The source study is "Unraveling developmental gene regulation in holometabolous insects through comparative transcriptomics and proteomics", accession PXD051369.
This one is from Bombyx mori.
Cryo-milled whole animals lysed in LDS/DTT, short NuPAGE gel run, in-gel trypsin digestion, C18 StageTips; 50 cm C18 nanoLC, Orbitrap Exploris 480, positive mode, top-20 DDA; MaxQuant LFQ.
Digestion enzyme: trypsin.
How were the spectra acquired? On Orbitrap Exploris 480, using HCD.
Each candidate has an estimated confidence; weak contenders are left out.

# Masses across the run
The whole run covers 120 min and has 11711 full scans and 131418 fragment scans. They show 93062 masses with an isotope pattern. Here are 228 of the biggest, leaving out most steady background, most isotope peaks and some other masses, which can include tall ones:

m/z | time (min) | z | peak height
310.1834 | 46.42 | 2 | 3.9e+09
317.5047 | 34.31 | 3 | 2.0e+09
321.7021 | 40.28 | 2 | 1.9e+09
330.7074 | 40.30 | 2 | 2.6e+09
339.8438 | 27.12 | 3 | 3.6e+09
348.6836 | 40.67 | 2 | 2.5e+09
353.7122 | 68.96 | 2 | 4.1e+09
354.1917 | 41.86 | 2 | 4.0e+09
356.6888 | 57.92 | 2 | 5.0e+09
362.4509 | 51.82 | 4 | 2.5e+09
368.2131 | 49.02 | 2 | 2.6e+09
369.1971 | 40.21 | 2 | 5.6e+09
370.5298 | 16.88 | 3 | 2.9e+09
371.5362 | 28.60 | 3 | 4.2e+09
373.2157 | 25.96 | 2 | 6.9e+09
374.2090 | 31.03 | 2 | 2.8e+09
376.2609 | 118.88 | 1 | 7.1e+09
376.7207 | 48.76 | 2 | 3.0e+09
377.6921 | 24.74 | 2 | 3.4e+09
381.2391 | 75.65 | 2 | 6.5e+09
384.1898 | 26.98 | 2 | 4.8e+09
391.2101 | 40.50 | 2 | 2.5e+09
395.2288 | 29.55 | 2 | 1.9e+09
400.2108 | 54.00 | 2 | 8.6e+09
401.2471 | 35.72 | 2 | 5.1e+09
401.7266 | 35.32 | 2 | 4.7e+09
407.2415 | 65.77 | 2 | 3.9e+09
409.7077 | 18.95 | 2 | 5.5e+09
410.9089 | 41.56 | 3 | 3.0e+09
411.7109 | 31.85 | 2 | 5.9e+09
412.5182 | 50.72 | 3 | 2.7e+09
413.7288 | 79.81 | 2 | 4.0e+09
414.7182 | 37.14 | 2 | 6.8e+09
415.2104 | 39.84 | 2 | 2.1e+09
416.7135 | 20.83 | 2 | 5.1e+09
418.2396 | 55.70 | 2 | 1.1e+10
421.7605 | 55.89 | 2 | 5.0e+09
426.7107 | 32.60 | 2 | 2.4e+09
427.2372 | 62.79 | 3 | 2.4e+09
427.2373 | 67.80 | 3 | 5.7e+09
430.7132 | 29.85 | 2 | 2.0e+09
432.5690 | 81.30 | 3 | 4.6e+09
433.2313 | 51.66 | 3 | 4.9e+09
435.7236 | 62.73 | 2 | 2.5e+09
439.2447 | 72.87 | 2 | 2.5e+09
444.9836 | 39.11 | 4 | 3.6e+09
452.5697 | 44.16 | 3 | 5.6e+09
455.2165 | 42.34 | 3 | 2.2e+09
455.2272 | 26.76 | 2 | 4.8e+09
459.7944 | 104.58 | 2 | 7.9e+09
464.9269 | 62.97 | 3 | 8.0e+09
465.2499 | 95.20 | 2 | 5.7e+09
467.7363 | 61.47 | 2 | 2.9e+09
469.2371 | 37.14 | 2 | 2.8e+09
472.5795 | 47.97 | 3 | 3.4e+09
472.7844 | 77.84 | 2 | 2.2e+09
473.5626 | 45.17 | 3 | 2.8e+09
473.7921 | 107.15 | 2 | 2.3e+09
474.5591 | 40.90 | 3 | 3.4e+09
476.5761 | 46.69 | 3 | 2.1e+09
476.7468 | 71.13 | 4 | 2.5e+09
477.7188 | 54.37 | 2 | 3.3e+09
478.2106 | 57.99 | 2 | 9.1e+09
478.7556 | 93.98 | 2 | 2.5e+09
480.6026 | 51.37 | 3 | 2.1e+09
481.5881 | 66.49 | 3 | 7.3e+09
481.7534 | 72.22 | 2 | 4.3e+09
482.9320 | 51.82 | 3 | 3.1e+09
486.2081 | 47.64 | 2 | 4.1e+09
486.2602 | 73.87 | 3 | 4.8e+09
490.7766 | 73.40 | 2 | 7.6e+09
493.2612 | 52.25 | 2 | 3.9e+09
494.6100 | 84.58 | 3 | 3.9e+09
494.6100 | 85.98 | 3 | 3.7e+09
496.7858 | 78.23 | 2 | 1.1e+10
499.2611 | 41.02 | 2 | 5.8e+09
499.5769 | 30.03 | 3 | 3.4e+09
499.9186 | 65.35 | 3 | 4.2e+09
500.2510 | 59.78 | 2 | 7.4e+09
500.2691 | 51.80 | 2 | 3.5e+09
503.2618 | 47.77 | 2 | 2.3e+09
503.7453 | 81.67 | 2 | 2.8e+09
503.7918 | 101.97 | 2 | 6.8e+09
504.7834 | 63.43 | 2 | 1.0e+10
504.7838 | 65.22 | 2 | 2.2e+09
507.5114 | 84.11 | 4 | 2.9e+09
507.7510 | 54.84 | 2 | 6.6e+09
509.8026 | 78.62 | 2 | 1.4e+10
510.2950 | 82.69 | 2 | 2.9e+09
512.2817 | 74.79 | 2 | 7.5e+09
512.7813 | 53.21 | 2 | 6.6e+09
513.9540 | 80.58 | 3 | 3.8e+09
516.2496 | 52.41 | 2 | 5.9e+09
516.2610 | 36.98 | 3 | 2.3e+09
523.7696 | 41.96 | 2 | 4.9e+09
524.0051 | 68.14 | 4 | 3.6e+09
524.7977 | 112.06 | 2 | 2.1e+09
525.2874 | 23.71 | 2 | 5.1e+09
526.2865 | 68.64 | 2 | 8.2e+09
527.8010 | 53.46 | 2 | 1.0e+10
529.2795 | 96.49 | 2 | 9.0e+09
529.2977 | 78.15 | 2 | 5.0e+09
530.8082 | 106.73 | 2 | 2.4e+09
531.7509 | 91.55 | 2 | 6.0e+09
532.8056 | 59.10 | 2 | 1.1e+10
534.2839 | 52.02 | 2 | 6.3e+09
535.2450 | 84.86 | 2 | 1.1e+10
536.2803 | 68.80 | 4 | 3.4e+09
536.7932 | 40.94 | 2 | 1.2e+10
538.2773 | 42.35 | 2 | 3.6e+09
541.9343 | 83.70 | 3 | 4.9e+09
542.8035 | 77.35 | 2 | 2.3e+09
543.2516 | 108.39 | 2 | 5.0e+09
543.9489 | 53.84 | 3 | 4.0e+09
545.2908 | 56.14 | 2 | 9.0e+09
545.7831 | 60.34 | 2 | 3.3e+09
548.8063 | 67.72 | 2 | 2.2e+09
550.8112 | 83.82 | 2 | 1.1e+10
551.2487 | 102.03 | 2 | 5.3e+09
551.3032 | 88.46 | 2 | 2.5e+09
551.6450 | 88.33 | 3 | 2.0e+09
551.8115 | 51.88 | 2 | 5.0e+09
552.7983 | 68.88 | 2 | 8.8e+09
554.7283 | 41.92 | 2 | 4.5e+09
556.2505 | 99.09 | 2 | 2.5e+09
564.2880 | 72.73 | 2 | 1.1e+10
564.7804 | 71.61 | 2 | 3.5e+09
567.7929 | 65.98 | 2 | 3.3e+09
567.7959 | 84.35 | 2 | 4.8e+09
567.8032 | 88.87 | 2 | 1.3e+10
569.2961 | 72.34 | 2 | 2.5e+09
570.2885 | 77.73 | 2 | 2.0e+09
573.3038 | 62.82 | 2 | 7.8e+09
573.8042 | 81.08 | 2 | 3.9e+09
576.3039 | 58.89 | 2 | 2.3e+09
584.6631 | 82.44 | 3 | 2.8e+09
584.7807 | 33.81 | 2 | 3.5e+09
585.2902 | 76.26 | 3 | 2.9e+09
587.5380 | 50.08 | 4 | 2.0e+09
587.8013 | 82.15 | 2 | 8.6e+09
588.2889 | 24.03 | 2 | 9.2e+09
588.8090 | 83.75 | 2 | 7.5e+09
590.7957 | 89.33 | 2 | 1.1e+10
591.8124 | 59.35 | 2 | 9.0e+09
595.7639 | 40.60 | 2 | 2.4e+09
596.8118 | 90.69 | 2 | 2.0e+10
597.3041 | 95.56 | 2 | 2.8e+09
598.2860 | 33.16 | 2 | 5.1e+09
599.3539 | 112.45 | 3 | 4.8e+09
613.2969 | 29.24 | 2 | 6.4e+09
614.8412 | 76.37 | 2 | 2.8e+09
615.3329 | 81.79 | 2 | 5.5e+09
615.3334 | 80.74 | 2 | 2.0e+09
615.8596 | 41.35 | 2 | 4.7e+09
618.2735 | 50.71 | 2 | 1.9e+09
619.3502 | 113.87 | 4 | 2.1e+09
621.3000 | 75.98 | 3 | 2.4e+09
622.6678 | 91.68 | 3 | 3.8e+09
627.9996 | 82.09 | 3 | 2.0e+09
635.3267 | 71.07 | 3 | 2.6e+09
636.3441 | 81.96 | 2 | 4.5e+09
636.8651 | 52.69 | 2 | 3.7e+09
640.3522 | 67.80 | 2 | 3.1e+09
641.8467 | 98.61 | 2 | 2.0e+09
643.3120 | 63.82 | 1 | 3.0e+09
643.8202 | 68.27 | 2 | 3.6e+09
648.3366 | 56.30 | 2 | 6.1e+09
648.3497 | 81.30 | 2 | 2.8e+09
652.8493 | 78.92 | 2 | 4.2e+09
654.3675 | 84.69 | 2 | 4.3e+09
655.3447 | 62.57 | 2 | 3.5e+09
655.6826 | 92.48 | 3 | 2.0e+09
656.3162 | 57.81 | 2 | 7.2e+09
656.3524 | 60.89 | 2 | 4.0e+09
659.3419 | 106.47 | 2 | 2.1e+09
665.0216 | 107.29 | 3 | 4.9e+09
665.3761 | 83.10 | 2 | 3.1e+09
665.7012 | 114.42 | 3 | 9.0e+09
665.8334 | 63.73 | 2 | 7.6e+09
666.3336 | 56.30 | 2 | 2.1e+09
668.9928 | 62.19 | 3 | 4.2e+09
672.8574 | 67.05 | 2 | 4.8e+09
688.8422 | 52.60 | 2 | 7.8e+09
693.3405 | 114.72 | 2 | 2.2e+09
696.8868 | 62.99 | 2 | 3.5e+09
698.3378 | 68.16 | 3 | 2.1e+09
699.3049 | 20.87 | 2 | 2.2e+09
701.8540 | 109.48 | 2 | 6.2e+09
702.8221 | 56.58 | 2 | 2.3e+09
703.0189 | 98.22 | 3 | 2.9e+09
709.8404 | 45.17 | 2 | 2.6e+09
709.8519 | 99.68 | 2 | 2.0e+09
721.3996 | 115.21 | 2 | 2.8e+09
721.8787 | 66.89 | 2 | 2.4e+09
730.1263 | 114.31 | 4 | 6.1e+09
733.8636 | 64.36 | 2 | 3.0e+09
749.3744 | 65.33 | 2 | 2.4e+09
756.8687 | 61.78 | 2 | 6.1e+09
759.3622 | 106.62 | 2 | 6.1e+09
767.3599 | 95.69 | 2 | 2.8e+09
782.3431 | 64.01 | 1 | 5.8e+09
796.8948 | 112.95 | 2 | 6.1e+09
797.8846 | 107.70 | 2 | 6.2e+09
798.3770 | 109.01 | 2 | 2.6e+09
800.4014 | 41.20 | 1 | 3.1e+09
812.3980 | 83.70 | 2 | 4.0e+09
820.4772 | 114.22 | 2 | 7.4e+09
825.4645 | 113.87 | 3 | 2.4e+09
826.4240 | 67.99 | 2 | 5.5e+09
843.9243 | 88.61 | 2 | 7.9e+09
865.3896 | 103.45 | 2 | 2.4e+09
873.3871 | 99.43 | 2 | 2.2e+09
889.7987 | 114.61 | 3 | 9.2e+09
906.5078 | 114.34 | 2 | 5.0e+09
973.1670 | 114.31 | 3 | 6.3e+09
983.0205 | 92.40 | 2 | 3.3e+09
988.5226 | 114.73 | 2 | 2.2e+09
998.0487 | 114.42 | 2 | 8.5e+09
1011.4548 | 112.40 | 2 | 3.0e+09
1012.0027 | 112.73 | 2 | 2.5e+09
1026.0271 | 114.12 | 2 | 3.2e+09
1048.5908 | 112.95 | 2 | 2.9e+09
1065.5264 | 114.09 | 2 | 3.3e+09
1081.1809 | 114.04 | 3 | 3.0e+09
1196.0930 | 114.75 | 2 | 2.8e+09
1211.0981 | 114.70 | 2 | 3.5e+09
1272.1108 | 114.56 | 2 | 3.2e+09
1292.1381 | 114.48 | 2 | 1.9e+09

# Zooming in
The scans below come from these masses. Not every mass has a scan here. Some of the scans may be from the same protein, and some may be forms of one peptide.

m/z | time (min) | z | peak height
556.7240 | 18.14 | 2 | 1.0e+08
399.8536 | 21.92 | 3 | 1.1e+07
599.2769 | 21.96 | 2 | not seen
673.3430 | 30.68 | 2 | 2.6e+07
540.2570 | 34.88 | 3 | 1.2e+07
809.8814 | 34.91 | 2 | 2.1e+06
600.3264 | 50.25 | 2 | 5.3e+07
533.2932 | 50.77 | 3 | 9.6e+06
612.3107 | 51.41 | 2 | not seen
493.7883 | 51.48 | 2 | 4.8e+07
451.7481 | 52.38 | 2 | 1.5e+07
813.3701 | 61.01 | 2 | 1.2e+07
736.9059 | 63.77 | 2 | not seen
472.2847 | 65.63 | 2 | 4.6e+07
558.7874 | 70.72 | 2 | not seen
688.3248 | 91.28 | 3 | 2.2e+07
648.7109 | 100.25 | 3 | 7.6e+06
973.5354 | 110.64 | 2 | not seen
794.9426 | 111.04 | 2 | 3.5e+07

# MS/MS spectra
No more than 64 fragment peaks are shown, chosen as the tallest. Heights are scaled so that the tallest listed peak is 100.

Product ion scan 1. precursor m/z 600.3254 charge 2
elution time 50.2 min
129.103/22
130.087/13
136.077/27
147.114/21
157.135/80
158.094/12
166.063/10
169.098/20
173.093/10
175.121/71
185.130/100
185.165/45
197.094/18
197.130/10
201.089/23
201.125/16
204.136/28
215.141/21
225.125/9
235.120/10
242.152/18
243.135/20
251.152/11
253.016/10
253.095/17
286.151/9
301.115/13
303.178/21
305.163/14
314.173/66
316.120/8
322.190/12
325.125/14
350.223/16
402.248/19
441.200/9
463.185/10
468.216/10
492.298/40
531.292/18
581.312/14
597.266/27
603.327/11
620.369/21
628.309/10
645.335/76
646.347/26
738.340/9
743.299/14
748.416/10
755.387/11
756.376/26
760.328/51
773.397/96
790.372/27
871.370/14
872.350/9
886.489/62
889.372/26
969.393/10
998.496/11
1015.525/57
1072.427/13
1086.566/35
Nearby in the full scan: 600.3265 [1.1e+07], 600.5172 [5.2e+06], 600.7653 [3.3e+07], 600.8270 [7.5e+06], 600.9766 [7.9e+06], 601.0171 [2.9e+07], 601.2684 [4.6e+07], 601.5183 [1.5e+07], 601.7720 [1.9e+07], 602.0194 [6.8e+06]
Fragment assignments: 157.135 (a2), 158.094 (y1-NH3), 173.093 (int AE-CO), 175.121 (y1), 185.130 (b2), 201.089 (int AE), 215.141 (int EL-CO), 225.125 (int EL-H2O), 242.152 (int LQ), 243.135 (int EL), 286.151 (y2-NH3), 303.178 (y2), 314.173 (b3), 402.248 (y3), 531.292 (y4), 628.309 (y5-NH3), 645.335 (y5), 755.387 (y6-H2O), 756.376 (y6-NH3), 773.397 (y6), 886.489 (y7), 998.496 (y8-NH3), 1015.525 (y8), 1086.566 (y9)
Best candidate: LAELQNEVQR (prob. 0.99)
From: Ribosome-binding protein 1 (A0A8R2DL96)

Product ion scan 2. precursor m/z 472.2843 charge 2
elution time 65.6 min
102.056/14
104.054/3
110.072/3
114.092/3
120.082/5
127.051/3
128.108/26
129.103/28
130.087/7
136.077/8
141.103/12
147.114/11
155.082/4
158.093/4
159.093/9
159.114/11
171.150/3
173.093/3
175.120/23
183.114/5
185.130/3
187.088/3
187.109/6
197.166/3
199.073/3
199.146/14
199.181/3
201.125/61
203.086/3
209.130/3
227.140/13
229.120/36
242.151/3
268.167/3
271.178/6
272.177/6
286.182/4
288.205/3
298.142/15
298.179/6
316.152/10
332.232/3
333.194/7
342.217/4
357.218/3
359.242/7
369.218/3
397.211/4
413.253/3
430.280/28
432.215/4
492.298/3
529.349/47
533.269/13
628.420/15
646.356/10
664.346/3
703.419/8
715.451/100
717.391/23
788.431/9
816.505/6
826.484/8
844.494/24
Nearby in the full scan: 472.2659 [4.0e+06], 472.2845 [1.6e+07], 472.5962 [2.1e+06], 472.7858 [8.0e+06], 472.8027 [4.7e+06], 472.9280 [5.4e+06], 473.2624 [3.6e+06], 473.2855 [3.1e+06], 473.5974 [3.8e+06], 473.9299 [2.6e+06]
Fragment assignments: 102.056 (imm. E), 158.093 (y1-NH3), 159.114 (int SV-CO), 171.150 (int VV-CO), 175.120 (y1), 185.130 (int AL), 187.109 (int SV), 199.146 (int VV), 201.125 (a2), 229.120 (b2), 242.151 (int VAA), 271.178 (y2-NH3), 288.205 (y2), 298.142 (b3-H2O), 316.152 (b3), 342.217 (y3-NH3), 357.218 (int SVVA), 359.242 (y3), 397.211 (b4-H2O), 413.253 (y4-NH3), 430.280 (y4), 529.349 (y5), 628.420 (y6), 715.451 (y7), 826.484 (y8-H2O), 844.494 (y8)
Best candidate: VESVVAALR (prob. 0.99)
From: Ribosome-binding protein 1 (A0A8R2DL96)

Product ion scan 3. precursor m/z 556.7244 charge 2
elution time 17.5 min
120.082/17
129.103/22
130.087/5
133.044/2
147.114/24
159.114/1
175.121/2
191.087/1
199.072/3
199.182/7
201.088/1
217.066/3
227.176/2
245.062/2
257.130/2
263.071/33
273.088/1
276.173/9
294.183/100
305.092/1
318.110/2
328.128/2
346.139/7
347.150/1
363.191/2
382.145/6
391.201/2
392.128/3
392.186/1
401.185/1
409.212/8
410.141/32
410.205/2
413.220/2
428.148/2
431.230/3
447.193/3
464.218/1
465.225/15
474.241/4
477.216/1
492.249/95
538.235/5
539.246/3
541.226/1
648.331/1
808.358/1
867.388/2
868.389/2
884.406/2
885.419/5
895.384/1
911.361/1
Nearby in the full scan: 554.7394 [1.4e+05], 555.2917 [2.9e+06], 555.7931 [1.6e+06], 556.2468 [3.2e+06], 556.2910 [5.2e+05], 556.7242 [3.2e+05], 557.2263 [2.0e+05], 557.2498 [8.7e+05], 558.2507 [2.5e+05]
Fragment assignments: 129.103 (y1-H2O), 130.087 (y1-NH3), 133.044 (a1), 147.114 (y1), 305.092 (b3), 363.191 (y3), 648.331 (y6), 808.358 (y7), 895.384 (y8)
Best candidate: C[Carbamidomethyl]GSC[Carbamidomethyl]GEVSEK (prob. 0.85)
From: Uncharacterized protein (101736170, A0A8R1WL11)

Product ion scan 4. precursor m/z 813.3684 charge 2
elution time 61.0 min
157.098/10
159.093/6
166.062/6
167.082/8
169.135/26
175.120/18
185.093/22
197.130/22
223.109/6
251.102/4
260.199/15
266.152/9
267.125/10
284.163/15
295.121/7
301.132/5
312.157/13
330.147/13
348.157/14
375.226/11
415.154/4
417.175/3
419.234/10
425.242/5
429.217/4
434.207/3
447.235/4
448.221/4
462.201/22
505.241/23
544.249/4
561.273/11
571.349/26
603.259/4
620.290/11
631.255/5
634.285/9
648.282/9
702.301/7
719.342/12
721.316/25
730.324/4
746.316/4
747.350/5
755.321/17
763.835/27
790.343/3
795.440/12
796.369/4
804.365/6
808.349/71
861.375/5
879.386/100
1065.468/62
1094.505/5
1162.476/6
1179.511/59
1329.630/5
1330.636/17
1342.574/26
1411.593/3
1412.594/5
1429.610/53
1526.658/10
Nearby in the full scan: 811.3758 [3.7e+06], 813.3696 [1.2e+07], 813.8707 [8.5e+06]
Fragment assignments: 157.098 (int PS-CO), 159.093 (imm. W), 167.082 (int PS-H2O), 169.135 (a2), 175.120 (y1), 185.093 (int PS), 197.130 (b2), 223.109 (int SY-CO), 251.102 (int SY), 266.152 (b3-H2O), 284.163 (b3), 301.132 (int NW), 330.147 (int PSY-H2O), 348.157 (int PSY), 429.217 (b4-H2O), 448.221 (y4), 462.201 (int PSYN), 505.241 (y5), 544.249 (b5-NH3), 561.273 (b5), 634.285 (y6), 648.282 (int PSYNW), 721.316 (y7), 730.324 (b6-NH3), 747.350 (b6), 755.321 (y14-NH3(2+)), 763.835 (y14(2+)), 790.343 (y8-H2O), 804.365 (p-H2O(2+)), 808.349 (y8), 861.375 (y9-H2O), 879.386 (y9), 1065.468 (y10), 1162.476 (y11-NH3), 1179.511 (y11), 1342.574 (y12), 1411.593 (y13-H2O), 1412.594 (y13-NH3), 1429.610 (y13), 1526.658 (y14)
Best candidate: VPSYNWASSEGGSER (prob. 0.99)
From: ATP-dependent (S)-NAD(P)H-hydrate dehydratase (A0A8R1WHT8)

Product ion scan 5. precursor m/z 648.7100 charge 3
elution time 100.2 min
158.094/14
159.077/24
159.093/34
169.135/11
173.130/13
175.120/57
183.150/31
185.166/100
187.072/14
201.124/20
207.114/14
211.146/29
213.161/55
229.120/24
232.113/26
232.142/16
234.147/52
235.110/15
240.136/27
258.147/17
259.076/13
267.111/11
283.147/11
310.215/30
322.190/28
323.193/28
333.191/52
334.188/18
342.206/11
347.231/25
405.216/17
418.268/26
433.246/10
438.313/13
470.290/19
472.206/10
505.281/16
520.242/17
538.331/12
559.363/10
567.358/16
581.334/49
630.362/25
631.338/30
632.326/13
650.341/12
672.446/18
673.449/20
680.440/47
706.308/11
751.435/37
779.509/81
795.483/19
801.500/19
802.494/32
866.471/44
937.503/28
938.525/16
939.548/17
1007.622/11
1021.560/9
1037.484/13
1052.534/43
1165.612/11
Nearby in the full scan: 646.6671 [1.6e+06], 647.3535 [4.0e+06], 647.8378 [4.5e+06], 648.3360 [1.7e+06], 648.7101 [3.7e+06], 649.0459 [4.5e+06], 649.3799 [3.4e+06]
Fragment assignments: 159.077 (int DA-CO), 183.150 (int PI-CO), 185.166 (a2), 187.072 (int DA), 201.124 (y4-NH3(2+)), 207.114 (int YA-CO), 211.146 (int PI), 213.161 (b2), 229.120 (int ID), 234.147 (y2), 235.110 (int YA), 240.136 (int EK-H2O), 258.147 (int EK), 310.215 (int PIV), 342.206 (b3), 347.231 (y3), 405.216 (int GLYA), 418.268 (y4), 438.313 (int KPIV), 538.331 (int PIVID), 567.358 (b5), 581.334 (y5), 680.440 (b6), 751.435 (y7), 779.509 (b7), 866.471 (y8), 937.503 (y9), 1007.622 (b9), 1052.534 (y10), 1165.612 (y11)
Best candidate: VLEKPIVIDADGLYAISK (prob. 0.99)
From: ATP-dependent (S)-NAD(P)H-hydrate dehydratase (A0A8R1WHT8)

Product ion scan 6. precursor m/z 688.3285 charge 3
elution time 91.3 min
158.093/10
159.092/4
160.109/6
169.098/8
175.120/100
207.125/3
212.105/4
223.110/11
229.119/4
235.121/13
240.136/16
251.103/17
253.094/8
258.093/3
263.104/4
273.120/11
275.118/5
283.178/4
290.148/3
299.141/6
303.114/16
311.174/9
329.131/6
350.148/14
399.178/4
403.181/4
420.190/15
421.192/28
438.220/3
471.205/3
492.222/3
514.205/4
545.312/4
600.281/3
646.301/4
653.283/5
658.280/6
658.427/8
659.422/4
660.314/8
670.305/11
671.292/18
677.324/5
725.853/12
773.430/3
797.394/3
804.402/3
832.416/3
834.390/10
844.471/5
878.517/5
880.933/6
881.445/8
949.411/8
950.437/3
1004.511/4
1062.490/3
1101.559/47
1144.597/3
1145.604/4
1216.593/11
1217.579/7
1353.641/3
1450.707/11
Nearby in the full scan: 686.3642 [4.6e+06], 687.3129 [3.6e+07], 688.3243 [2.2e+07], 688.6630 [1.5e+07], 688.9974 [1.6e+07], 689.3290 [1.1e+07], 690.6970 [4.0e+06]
Fragment assignments: 158.093 (y1-NH3), 159.092 (imm. W), 169.098 (int PA), 175.120 (y1), 207.125 (int PH-CO), 229.119 (int DL), 235.121 (int PH), 240.136 (int PAA), 253.094 (int HD), 258.093 (int C[Carbamidomethyl]P), 275.118 (a3), 303.114 (b3), 311.174 (int PAAA), 329.131 (int AC[Carbamidomethyl]P), 350.148 (int PHD), 471.205 (b5), 545.312 (y4), 600.281 (y10-NH3(2+)), 677.324 (y11(2+)), 725.853 (y12(2+)), 773.430 (y6), 832.416 (y15(2+)), 844.471 (y7), 880.933 (y16(2+)), 1004.511 (y8), 1101.559 (y9), 1216.593 (y10), 1353.641 (y11), 1450.707 (y12)
Best candidate: AAC[Carbamidomethyl]PAAAPHDPC[Carbamidomethyl]ADLAWLR (prob. 0.99)
From: Ribosome-binding protein 1 (A0A8R2DL96)

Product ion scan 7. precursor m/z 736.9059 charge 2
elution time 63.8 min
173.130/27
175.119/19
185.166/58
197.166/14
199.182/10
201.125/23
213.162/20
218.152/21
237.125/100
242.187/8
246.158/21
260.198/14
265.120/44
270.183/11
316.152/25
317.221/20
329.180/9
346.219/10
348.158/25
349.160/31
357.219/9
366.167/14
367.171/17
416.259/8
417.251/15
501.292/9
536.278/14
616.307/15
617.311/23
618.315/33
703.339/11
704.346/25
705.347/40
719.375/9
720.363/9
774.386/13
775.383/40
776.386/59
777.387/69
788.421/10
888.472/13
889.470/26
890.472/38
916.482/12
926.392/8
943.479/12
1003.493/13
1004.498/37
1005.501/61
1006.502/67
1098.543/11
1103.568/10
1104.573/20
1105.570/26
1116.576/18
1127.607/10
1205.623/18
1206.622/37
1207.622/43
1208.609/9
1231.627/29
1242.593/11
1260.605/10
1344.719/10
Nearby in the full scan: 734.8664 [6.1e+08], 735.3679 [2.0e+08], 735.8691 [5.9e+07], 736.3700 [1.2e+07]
Fragment assignments: 201.125 (y2-NH3), 218.152 (y2), 242.187 (b2), 329.180 (y3-NH3), 357.219 (b3), 417.251 (y4), 616.307 (y11(2+)), 788.421 (y7), 916.482 (y8), 943.479 (b8), 1127.607 (b10), 1231.627 (y11), 1344.719 (y12)
Best candidate: KIDSLQEELAQAK (prob. 0.90)
From: Ribosome-binding protein 1 (A0A8R2DL96)

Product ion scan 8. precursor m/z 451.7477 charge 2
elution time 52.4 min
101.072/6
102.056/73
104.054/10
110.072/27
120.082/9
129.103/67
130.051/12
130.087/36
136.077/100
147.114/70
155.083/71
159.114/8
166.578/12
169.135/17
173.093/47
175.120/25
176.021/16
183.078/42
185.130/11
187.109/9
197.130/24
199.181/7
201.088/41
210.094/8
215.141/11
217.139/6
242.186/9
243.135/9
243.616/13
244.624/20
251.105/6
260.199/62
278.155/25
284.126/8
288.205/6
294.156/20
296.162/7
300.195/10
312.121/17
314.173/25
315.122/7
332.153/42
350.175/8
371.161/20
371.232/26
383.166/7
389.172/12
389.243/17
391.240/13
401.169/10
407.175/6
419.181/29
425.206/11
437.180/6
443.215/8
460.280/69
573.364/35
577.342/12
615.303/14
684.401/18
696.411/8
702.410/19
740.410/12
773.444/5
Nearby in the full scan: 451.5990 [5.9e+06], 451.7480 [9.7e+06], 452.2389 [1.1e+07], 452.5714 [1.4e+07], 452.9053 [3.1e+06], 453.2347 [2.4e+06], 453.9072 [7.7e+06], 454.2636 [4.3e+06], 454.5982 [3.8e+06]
Fragment assignments: 102.056 (a1), 129.103 (y1-H2O), 130.087 (y1-NH3), 147.114 (y1), 173.093 (a2), 183.078 (b2-H2O), 185.130 (int LA), 201.088 (b2), 215.141 (int EL-CO), 242.186 (y2-H2O), 243.135 (int EL), 260.199 (y2), 296.162 (int AEL-H2O), 312.121 (b3-H2O), 314.173 (int AEL), 371.232 (y3-H2O), 389.243 (y3), 425.206 (b4-H2O), 443.215 (b4), 460.280 (y4), 573.364 (y5), 684.401 (y6-H2O), 702.410 (y6), 773.444 (y7)
Best candidate: EAELAELK (prob. 0.99)
From: Ribosome-binding protein 1 (A0A8R2DL96)

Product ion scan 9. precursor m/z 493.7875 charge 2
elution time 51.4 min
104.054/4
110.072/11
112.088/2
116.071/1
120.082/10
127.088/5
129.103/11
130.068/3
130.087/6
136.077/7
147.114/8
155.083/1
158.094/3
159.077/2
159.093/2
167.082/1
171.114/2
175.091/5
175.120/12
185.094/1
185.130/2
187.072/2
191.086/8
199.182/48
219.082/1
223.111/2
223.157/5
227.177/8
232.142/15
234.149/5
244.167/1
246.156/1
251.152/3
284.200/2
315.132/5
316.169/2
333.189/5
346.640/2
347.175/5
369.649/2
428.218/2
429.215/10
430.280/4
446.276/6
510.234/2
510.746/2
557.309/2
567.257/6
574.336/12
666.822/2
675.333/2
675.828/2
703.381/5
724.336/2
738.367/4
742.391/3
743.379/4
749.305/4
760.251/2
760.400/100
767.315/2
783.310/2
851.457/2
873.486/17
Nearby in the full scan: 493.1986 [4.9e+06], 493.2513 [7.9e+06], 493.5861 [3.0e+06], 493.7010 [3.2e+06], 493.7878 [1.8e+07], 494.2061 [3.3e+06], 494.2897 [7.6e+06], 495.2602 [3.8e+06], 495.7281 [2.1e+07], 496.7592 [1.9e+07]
Fragment assignments: 112.088 (imm. R-NH3), 158.094 (y1-NH3), 159.077 (int SA), 171.114 (int IG), 175.120 (y1), 187.072 (int GE), 199.182 (a2), 227.177 (b2), 246.156 (y2), 284.200 (b3), 315.132 (int GEQ), 333.189 (y3), 428.218 (int IGEQ), 446.276 (y4), 557.309 (y5-NH3), 574.336 (y5), 703.381 (y6), 742.391 (y7-H2O), 743.379 (y7-NH3), 760.400 (y7), 873.486 (y8)
Best candidate: IIGEQLSAR (prob. 0.99)
From: Ribosome-binding protein 1 (A0A8R2DL96)

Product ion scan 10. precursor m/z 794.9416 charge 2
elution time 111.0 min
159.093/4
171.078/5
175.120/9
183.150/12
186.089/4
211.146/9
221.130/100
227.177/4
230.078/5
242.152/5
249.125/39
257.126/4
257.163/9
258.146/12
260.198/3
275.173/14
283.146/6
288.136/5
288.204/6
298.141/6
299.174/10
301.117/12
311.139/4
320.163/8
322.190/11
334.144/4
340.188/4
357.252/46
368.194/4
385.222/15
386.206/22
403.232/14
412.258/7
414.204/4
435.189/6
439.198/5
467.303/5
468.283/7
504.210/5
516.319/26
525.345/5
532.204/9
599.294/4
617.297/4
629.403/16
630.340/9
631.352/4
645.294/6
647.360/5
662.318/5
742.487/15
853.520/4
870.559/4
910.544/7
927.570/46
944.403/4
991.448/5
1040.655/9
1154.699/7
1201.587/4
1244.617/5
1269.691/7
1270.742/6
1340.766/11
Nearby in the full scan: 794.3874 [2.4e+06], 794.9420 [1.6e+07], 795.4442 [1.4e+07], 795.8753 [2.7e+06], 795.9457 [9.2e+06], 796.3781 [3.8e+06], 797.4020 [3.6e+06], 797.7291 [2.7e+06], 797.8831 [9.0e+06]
Fragment assignments: 186.089 (int GQ), 221.130 (a2), 227.177 (int LL), 230.078 (int DN), 242.152 (int QL), 249.125 (b2), 257.126 (int QQ), 257.163 (y2-H2O), 258.146 (y2-NH3), 275.173 (y2), 299.174 (int LGQ), 301.117 (int ADN), 320.163 (b3), 334.144 (int FAD), 385.222 (y3-H2O), 386.206 (y3-NH3), 403.232 (y3), 412.258 (int LGQL), 414.204 (int ADNL), 435.189 (b4), 516.319 (y4), 532.204 (b5-NH3), 629.403 (y5), 645.294 (b6-NH3), 662.318 (b6), 742.487 (y6), 853.520 (y7-NH3), 910.544 (y8-NH3), 927.570 (y8), 1040.655 (y9), 1154.699 (y10), 1340.766 (y12)
Best candidate: TFADNLGQLLLQQK (prob. 0.99)
From: Ribosome-binding protein 1 (A0A8R2DL96)

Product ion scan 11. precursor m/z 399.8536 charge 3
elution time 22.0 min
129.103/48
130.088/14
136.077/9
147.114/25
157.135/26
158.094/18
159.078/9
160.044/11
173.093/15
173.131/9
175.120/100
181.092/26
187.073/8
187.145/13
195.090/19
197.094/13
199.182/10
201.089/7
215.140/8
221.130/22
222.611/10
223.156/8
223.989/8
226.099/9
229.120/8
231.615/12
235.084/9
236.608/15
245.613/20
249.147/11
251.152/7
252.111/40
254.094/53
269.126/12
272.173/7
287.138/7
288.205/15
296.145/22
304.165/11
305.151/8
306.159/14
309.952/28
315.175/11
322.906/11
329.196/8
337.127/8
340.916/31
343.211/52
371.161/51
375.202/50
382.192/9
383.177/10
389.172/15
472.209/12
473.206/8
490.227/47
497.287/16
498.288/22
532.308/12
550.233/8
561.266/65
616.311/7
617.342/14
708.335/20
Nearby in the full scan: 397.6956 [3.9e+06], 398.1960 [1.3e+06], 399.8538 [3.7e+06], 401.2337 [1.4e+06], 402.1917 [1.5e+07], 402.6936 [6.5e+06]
Fragment assignments: 158.094 (y1-NH3), 159.078 (int AD-CO), 173.093 (int AE-CO), 175.120 (y1), 187.073 (int AD), 195.090 (b3(2+)), 201.089 (int AE), 235.084 (b2-NH3), 236.608 (b4-H2O(2+)), 245.613 (b4(2+)), 252.111 (b2), 287.138 (y2-NH3), 304.165 (y2), 371.161 (b3-H2O), 375.202 (y3), 389.172 (b3), 472.209 (b4-H2O), 473.206 (y4-NH3), 490.227 (y4), 561.266 (y5), 708.335 (y6)
Best candidate: HNHTFADAER (prob. 0.99)
From: Ribosome-binding protein 1 (A0A8R2DL96)

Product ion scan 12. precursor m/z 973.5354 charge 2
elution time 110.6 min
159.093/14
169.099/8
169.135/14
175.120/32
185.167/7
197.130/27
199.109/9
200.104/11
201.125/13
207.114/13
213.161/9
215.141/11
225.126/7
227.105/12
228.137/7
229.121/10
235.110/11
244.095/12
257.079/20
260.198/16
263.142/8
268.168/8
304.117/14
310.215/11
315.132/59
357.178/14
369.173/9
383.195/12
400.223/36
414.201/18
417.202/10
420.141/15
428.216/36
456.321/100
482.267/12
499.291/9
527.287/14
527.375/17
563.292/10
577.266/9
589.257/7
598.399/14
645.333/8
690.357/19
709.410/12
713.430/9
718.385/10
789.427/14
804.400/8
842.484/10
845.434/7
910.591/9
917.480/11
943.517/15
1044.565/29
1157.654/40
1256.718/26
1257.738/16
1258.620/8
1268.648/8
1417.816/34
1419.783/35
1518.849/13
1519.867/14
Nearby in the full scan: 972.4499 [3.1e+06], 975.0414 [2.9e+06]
Fragment assignments: 169.099 (int AP), 169.135 (int PV-CO), 185.167 (int IV-CO), 197.130 (int PV), 200.104 (b3), 201.125 (int DI-CO), 213.161 (int IV), 215.141 (int IT), 229.121 (int DI), 244.095 (int GAD), 260.198 (y2), 263.142 (int VY), 268.168 (int APV), 310.215 (int PVI), 315.132 (b4), 357.178 (int GADI), 400.223 (a5), 428.216 (b5), 456.321 (y4), 499.291 (a6), 527.287 (b6), 598.399 (y6), 690.357 (b7), 713.430 (y7), 789.427 (b8), 943.517 (y9), 1044.565 (y10), 1157.654 (y11), 1256.718 (y12), 1419.783 (y13), 1518.849 (y14)
Best candidate: AGADIVYVITTEDAAPVIK (prob. 0.99)
From: ATP-dependent (S)-NAD(P)H-hydrate dehydratase (A0A8R1WHT8)

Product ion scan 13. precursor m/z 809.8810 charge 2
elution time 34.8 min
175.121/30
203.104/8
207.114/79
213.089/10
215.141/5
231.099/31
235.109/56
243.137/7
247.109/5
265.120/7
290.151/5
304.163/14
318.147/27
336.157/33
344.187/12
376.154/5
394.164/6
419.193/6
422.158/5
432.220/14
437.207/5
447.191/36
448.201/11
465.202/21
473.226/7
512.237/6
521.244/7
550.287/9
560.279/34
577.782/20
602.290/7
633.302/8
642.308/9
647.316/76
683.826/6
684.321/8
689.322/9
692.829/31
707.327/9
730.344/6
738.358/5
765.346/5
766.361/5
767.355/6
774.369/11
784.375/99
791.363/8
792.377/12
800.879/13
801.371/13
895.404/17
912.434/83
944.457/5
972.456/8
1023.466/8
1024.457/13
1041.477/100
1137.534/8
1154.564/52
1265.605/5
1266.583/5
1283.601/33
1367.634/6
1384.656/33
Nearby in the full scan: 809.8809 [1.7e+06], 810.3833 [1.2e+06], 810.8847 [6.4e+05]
Fragment assignments: 175.121 (y1), 203.104 (int TE-CO), 207.114 (a2), 213.089 (int TE-H2O), 215.141 (int EL-CO), 231.099 (int TE), 235.109 (b2), 243.137 (int EL), 247.109 (int YT-H2O), 265.120 (int YT), 304.163 (y2), 318.147 (b3-H2O), 336.157 (b3), 344.187 (int TEL), 376.154 (int YTE-H2O), 394.164 (int YTE), 432.220 (y3), 437.207 (a4), 447.191 (b4-H2O), 448.201 (y7-NH3(2+)), 465.202 (b4), 473.226 (int TELE), 512.237 (y8-H2O(2+)), 521.244 (y8(2+)), 560.279 (y4), 577.782 (y9(2+)), 633.302 (y10-H2O(2+)), 642.308 (y10(2+)), 647.316 (y5), 683.826 (y11-H2O(2+)), 684.321 (y11-NH3(2+)), 689.322 (b6-H2O), 692.829 (y11(2+)), 707.327 (b6), 766.361 (y6-H2O), 767.355 (y6-NH3), 774.369 (y12(2+)), 784.375 (y6), 800.879 (p-H2O(2+)), 801.371 (p-NH3(2+)), 895.404 (y7-NH3), 912.434 (y7), 944.457 (a8), 972.456 (b8), 1023.466 (y8-H2O), 1024.457 (y8-NH3), 1041.477 (y8), 1137.534 (y9-NH3), 1154.564 (y9), 1265.605 (y10-H2O), 1266.583 (y10-NH3), 1283.601 (y10), 1367.634 (y11-NH3), 1384.656 (y11)
Best candidate: AYTELEQHSQQER (prob. 0.99)
From: Ribosome-binding protein 1 (A0A8R2DL96)

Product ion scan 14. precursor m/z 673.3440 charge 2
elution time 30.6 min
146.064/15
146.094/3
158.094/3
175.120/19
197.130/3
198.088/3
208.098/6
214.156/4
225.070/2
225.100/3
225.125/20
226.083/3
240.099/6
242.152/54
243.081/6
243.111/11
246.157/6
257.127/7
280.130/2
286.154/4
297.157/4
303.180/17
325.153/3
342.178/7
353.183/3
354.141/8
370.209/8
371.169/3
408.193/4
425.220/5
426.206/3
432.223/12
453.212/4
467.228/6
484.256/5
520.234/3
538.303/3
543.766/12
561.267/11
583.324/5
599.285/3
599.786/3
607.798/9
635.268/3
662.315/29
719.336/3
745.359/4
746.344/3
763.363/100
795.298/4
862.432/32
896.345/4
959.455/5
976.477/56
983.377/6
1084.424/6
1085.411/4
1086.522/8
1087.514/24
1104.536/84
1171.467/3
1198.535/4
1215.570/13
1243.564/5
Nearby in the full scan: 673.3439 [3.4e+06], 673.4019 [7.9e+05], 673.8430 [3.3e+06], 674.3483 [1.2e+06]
Fragment assignments: 158.094 (y1-NH3), 175.120 (y1), 214.156 (a2), 225.125 (b2-NH3), 242.152 (b2), 243.111 (int QN), 257.127 (int QQ), 286.154 (y2-NH3), 303.180 (y2), 342.178 (int QNV), 353.183 (b3-NH3), 370.209 (b3), 371.169 (int QQN), 432.223 (y3), 467.228 (b4-NH3), 484.256 (b4), 543.766 (y9-H2O(2+)), 561.267 (y4), 583.324 (b5), 607.798 (y10-H2O(2+)), 662.315 (y5), 745.359 (y6-H2O), 763.363 (y6), 862.432 (y7), 959.455 (y8-NH3), 976.477 (y8), 1086.522 (y9-H2O), 1087.514 (y9-NH3), 1104.536 (y9), 1215.570 (y10-NH3)
Best candidate: LQQNVTTEEQR (prob. 0.99)
From: Ribosome-binding protein 1 (A0A8R2DL96)

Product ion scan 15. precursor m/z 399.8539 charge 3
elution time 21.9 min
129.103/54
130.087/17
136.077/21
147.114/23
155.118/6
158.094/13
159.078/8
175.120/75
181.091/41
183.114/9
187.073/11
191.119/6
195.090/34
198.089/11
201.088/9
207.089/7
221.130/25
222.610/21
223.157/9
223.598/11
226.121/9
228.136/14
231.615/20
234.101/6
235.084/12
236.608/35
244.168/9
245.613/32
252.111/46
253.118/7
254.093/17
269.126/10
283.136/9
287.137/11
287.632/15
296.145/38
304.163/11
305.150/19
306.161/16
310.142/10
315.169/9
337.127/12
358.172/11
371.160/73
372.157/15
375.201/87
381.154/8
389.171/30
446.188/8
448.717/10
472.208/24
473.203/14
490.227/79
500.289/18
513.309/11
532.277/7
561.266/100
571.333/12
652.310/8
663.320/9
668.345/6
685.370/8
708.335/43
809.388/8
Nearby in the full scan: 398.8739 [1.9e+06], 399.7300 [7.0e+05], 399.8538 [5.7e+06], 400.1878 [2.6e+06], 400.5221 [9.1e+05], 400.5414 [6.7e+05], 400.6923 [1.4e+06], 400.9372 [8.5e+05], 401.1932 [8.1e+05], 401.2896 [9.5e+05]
The same precursor as scan 11 and at about the same time. Recurring here: scan 11's b3, b3(2+), b4(2+), y1, y2, y3, y4 and y5.
Fragment assignments: 158.094 (y1-NH3), 159.078 (int AD-CO), 175.120 (y1), 187.073 (int AD), 195.090 (b3(2+)), 201.088 (int AE), 234.101 (b2-H2O), 235.084 (b2-NH3), 236.608 (b4-H2O(2+)), 245.613 (b4(2+)), 252.111 (b2), 287.137 (y2-NH3), 304.163 (y2), 310.142 (b5-H2O(2+)), 358.172 (y3-NH3), 371.160 (b3-H2O), 375.201 (y3), 389.171 (b3), 472.208 (b4-H2O), 473.203 (y4-NH3), 490.227 (y4), 561.266 (y5), 809.388 (y7)
Best candidate: HNHTFADAER (prob. 0.99)
From: Ribosome-binding protein 1 (A0A8R2DL96)

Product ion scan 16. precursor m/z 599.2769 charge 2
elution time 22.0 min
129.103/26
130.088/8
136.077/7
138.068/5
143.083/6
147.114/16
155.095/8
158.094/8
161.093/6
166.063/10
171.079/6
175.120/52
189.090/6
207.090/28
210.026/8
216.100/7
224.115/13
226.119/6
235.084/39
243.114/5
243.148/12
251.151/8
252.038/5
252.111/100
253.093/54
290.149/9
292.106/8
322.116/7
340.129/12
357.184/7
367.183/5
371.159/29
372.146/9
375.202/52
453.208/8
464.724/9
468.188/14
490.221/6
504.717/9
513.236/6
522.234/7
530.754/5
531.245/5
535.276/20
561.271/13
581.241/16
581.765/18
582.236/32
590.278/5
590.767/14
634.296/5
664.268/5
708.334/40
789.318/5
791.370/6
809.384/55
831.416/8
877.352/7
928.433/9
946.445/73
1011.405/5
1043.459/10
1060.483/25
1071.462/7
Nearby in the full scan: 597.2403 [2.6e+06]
The same neutral mass as scan 11, at another charge and at about the same time. Shared peaks include that scan's b2, y1, y3 and y5.
Fragment assignments: 158.094 (y1-NH3), 175.120 (y1), 224.115 (a2), 235.084 (b2-NH3), 252.111 (b2), 371.159 (b3-H2O), 372.146 (b3-NH3), 375.202 (y3), 464.724 (y8-H2O(2+)), 490.221 (b4), 522.234 (y9-NH3(2+)), 530.754 (y9(2+)), 561.271 (y5), 590.278 (p-H2O(2+)), 590.767 (p-NH3(2+)), 708.334 (b6), 791.370 (y7-H2O), 809.384 (y7), 877.352 (b8-NH3), 928.433 (y8-H2O), 946.445 (y8), 1043.459 (y9-NH3), 1060.483 (y9)
Best candidate: HNHTFADAER (prob. 0.99)
From: Ribosome-binding protein 1 (A0A8R2DL96)

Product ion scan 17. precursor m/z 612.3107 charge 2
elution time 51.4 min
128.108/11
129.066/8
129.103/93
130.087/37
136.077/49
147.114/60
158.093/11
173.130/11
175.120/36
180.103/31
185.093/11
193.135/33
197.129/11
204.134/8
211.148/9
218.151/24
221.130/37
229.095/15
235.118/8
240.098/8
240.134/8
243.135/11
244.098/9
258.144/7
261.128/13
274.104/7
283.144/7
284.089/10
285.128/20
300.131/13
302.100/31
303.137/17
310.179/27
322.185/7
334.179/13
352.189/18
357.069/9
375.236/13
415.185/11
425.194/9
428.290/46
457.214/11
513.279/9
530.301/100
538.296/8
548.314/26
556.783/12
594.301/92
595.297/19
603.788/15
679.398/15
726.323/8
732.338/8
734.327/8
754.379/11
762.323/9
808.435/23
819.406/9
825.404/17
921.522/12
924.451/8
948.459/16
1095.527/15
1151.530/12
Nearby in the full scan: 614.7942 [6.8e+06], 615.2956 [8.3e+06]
Fragment assignments: 129.103 (y1-H2O), 130.087 (y1-NH3), 147.114 (y1), 258.144 (y2-H2O), 603.788 (p-NH3(2+)), 734.327 (b6), 819.406 (y7), 948.459 (b8), 1095.527 (y9)
Best candidate: KFEDVDLTEK (prob. 0.90)
From: Uncharacterized protein (101736170, A0A8R1WL11)

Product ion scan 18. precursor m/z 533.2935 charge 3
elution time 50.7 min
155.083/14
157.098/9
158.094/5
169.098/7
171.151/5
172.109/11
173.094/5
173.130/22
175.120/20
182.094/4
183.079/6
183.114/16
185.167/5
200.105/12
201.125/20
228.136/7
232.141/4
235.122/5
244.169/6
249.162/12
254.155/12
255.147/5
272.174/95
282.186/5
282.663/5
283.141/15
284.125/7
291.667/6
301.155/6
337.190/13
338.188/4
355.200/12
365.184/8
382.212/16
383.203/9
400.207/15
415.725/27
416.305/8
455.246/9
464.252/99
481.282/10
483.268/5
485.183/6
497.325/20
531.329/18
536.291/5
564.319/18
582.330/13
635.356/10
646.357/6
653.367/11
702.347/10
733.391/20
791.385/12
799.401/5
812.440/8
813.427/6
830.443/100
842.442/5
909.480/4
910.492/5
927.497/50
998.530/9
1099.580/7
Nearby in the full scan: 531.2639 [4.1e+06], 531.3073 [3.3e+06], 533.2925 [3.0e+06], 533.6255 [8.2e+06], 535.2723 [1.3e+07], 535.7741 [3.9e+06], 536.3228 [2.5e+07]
Fragment assignments: 155.083 (int AT-H2O), 169.098 (int AP), 172.109 (a2), 173.094 (int AT), 173.130 (int TV-CO), 182.094 (b2-H2O), 183.079 (b2-NH3), 183.114 (int TV-H2O), 200.105 (b2), 201.125 (int TV), 283.141 (b3-H2O), 284.125 (b3-NH3), 301.155 (b3), 382.212 (b4-H2O), 415.725 (y7(2+)), 416.305 (y3), 455.246 (y8-H2O(2+)), 464.252 (y8(2+)), 481.282 (b5-H2O), 531.329 (y4), 582.330 (b6-H2O), 646.357 (y5), 653.367 (b7-H2O), 733.391 (y6), 812.440 (y7-H2O), 830.443 (y7), 909.480 (y8-H2O), 927.497 (y8), 998.530 (y9), 1099.580 (y10)
Best candidate: QATVVTAPPSDDRLK (prob. 0.99)
From: Ribosome-binding protein 1 (A0A8R2DL96)

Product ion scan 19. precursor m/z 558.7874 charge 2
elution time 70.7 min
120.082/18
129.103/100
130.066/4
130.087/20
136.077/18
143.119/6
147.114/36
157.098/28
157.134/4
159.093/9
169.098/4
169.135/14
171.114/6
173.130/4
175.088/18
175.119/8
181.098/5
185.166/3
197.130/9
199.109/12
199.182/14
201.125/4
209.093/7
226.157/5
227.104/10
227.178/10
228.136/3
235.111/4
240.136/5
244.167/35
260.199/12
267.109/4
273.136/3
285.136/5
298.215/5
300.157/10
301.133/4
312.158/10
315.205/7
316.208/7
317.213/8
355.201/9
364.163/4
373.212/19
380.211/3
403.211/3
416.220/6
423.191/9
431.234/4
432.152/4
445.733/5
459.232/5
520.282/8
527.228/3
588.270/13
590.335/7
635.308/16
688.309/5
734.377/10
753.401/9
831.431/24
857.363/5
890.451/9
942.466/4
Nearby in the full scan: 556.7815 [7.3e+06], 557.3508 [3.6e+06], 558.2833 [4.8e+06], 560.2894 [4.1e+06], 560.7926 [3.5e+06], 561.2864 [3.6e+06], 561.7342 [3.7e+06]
Fragment assignments: 120.082 (imm. F), 129.103 (a2), 130.087 (y1-NH3), 147.114 (y1), 157.098 (b2), 169.135 (int PV-CO), 197.130 (int PV), 199.109 (int EP-CO), 209.093 (int EP-H2O), 226.157 (y2-H2O), 227.104 (int EP), 244.167 (y2), 312.158 (int PVD), 355.201 (y3-H2O), 373.212 (y3), 416.220 (y7(2+)), 520.282 (y4), 588.270 (int PVDFE), 635.308 (y5), 734.377 (y6), 831.431 (y7), 942.466 (y8-H2O)
Best candidate: GVEPVDFEPK (prob. 0.99)
From: Uncharacterized protein (101736170, A0A8R1WL11)

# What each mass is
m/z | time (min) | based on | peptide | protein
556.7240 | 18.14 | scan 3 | C[Carbamidomethyl]GSC[Carbamidomethyl]GEVSEK | Uncharacterized protein (A0A8R1WL11)
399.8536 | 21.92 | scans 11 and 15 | HNHTFADAER | Ribosome-binding protein 1 (A0A8R2DL96)
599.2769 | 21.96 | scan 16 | HNHTFADAER | Ribosome-binding protein 1 (A0A8R2DL96)
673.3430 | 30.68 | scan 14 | LQQNVTTEEQR | Ribosome-binding protein 1 (A0A8R2DL96)
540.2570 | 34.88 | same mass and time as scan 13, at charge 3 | AYTELEQHSQQER | Ribosome-binding protein 1 (A0A8R2DL96)
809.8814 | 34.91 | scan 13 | AYTELEQHSQQER | Ribosome-binding protein 1 (A0A8R2DL96)
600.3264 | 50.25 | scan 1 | LAELQNEVQR | Ribosome-binding protein 1 (A0A8R2DL96)
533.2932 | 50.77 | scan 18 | QATVVTAPPSDDRLK | Ribosome-binding protein 1 (A0A8R2DL96)
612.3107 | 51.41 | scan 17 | KFEDVDLTEK | Uncharacterized protein (A0A8R1WL11)
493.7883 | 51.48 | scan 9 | IIGEQLSAR | Ribosome-binding protein 1 (A0A8R2DL96)
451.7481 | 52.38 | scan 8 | EAELAELK | Ribosome-binding protein 1 (A0A8R2DL96)
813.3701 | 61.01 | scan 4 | VPSYNWASSEGGSER | ATP-dependent (S)-NAD(P)H-hydrate dehydratase (A0A8R1WHT8)
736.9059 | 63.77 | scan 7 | KIDSLQEELAQAK | Ribosome-binding protein 1 (A0A8R2DL96)
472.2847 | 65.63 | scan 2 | VESVVAALR | Ribosome-binding protein 1 (A0A8R2DL96)
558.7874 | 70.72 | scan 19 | GVEPVDFEPK | Uncharacterized protein (A0A8R1WL11)
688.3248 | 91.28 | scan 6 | AAC[Carbamidomethyl]PAAAPHDPC[Carbamidomethyl]ADLAWLR | Ribosome-binding protein 1 (A0A8R2DL96)
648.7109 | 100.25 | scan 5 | VLEKPIVIDADGLYAISK | ATP-dependent (S)-NAD(P)H-hydrate dehydratase (A0A8R1WHT8)
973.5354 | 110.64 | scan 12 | AGADIVYVITTEDAAPVIK | ATP-dependent (S)-NAD(P)H-hydrate dehydratase (A0A8R1WHT8)
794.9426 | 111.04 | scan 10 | TFADNLGQLLLQQK | Ribosome-binding protein 1 (A0A8R2DL96)

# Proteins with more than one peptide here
- Scans 1, 2, 6, 7, 8, 9, 10, 11, 13, 14, 15, 16 and 18: 11 peptides of Ribosome-binding protein 1 (A0A8R2DL96). These scans cover residues 538-550, 557-566, 598-614, 642-650, 737-769, 779-793, 823-833, 859-871 and 875-884 of its 913 residues.
- Scans 3, 17 and 19: 3 peptides of Uncharacterized protein (101736170, A0A8R1WL11). These scans cover residues 33-42, 104-113 and 126-135 of its 161 residues.
- Scans 4, 5 and 12: 3 peptides of ATP-dependent (S)-NAD(P)H-hydrate dehydratase (A0A8R1WHT8). These scans cover residues 83-101, 156-173 and 232-246 of its 327 residues.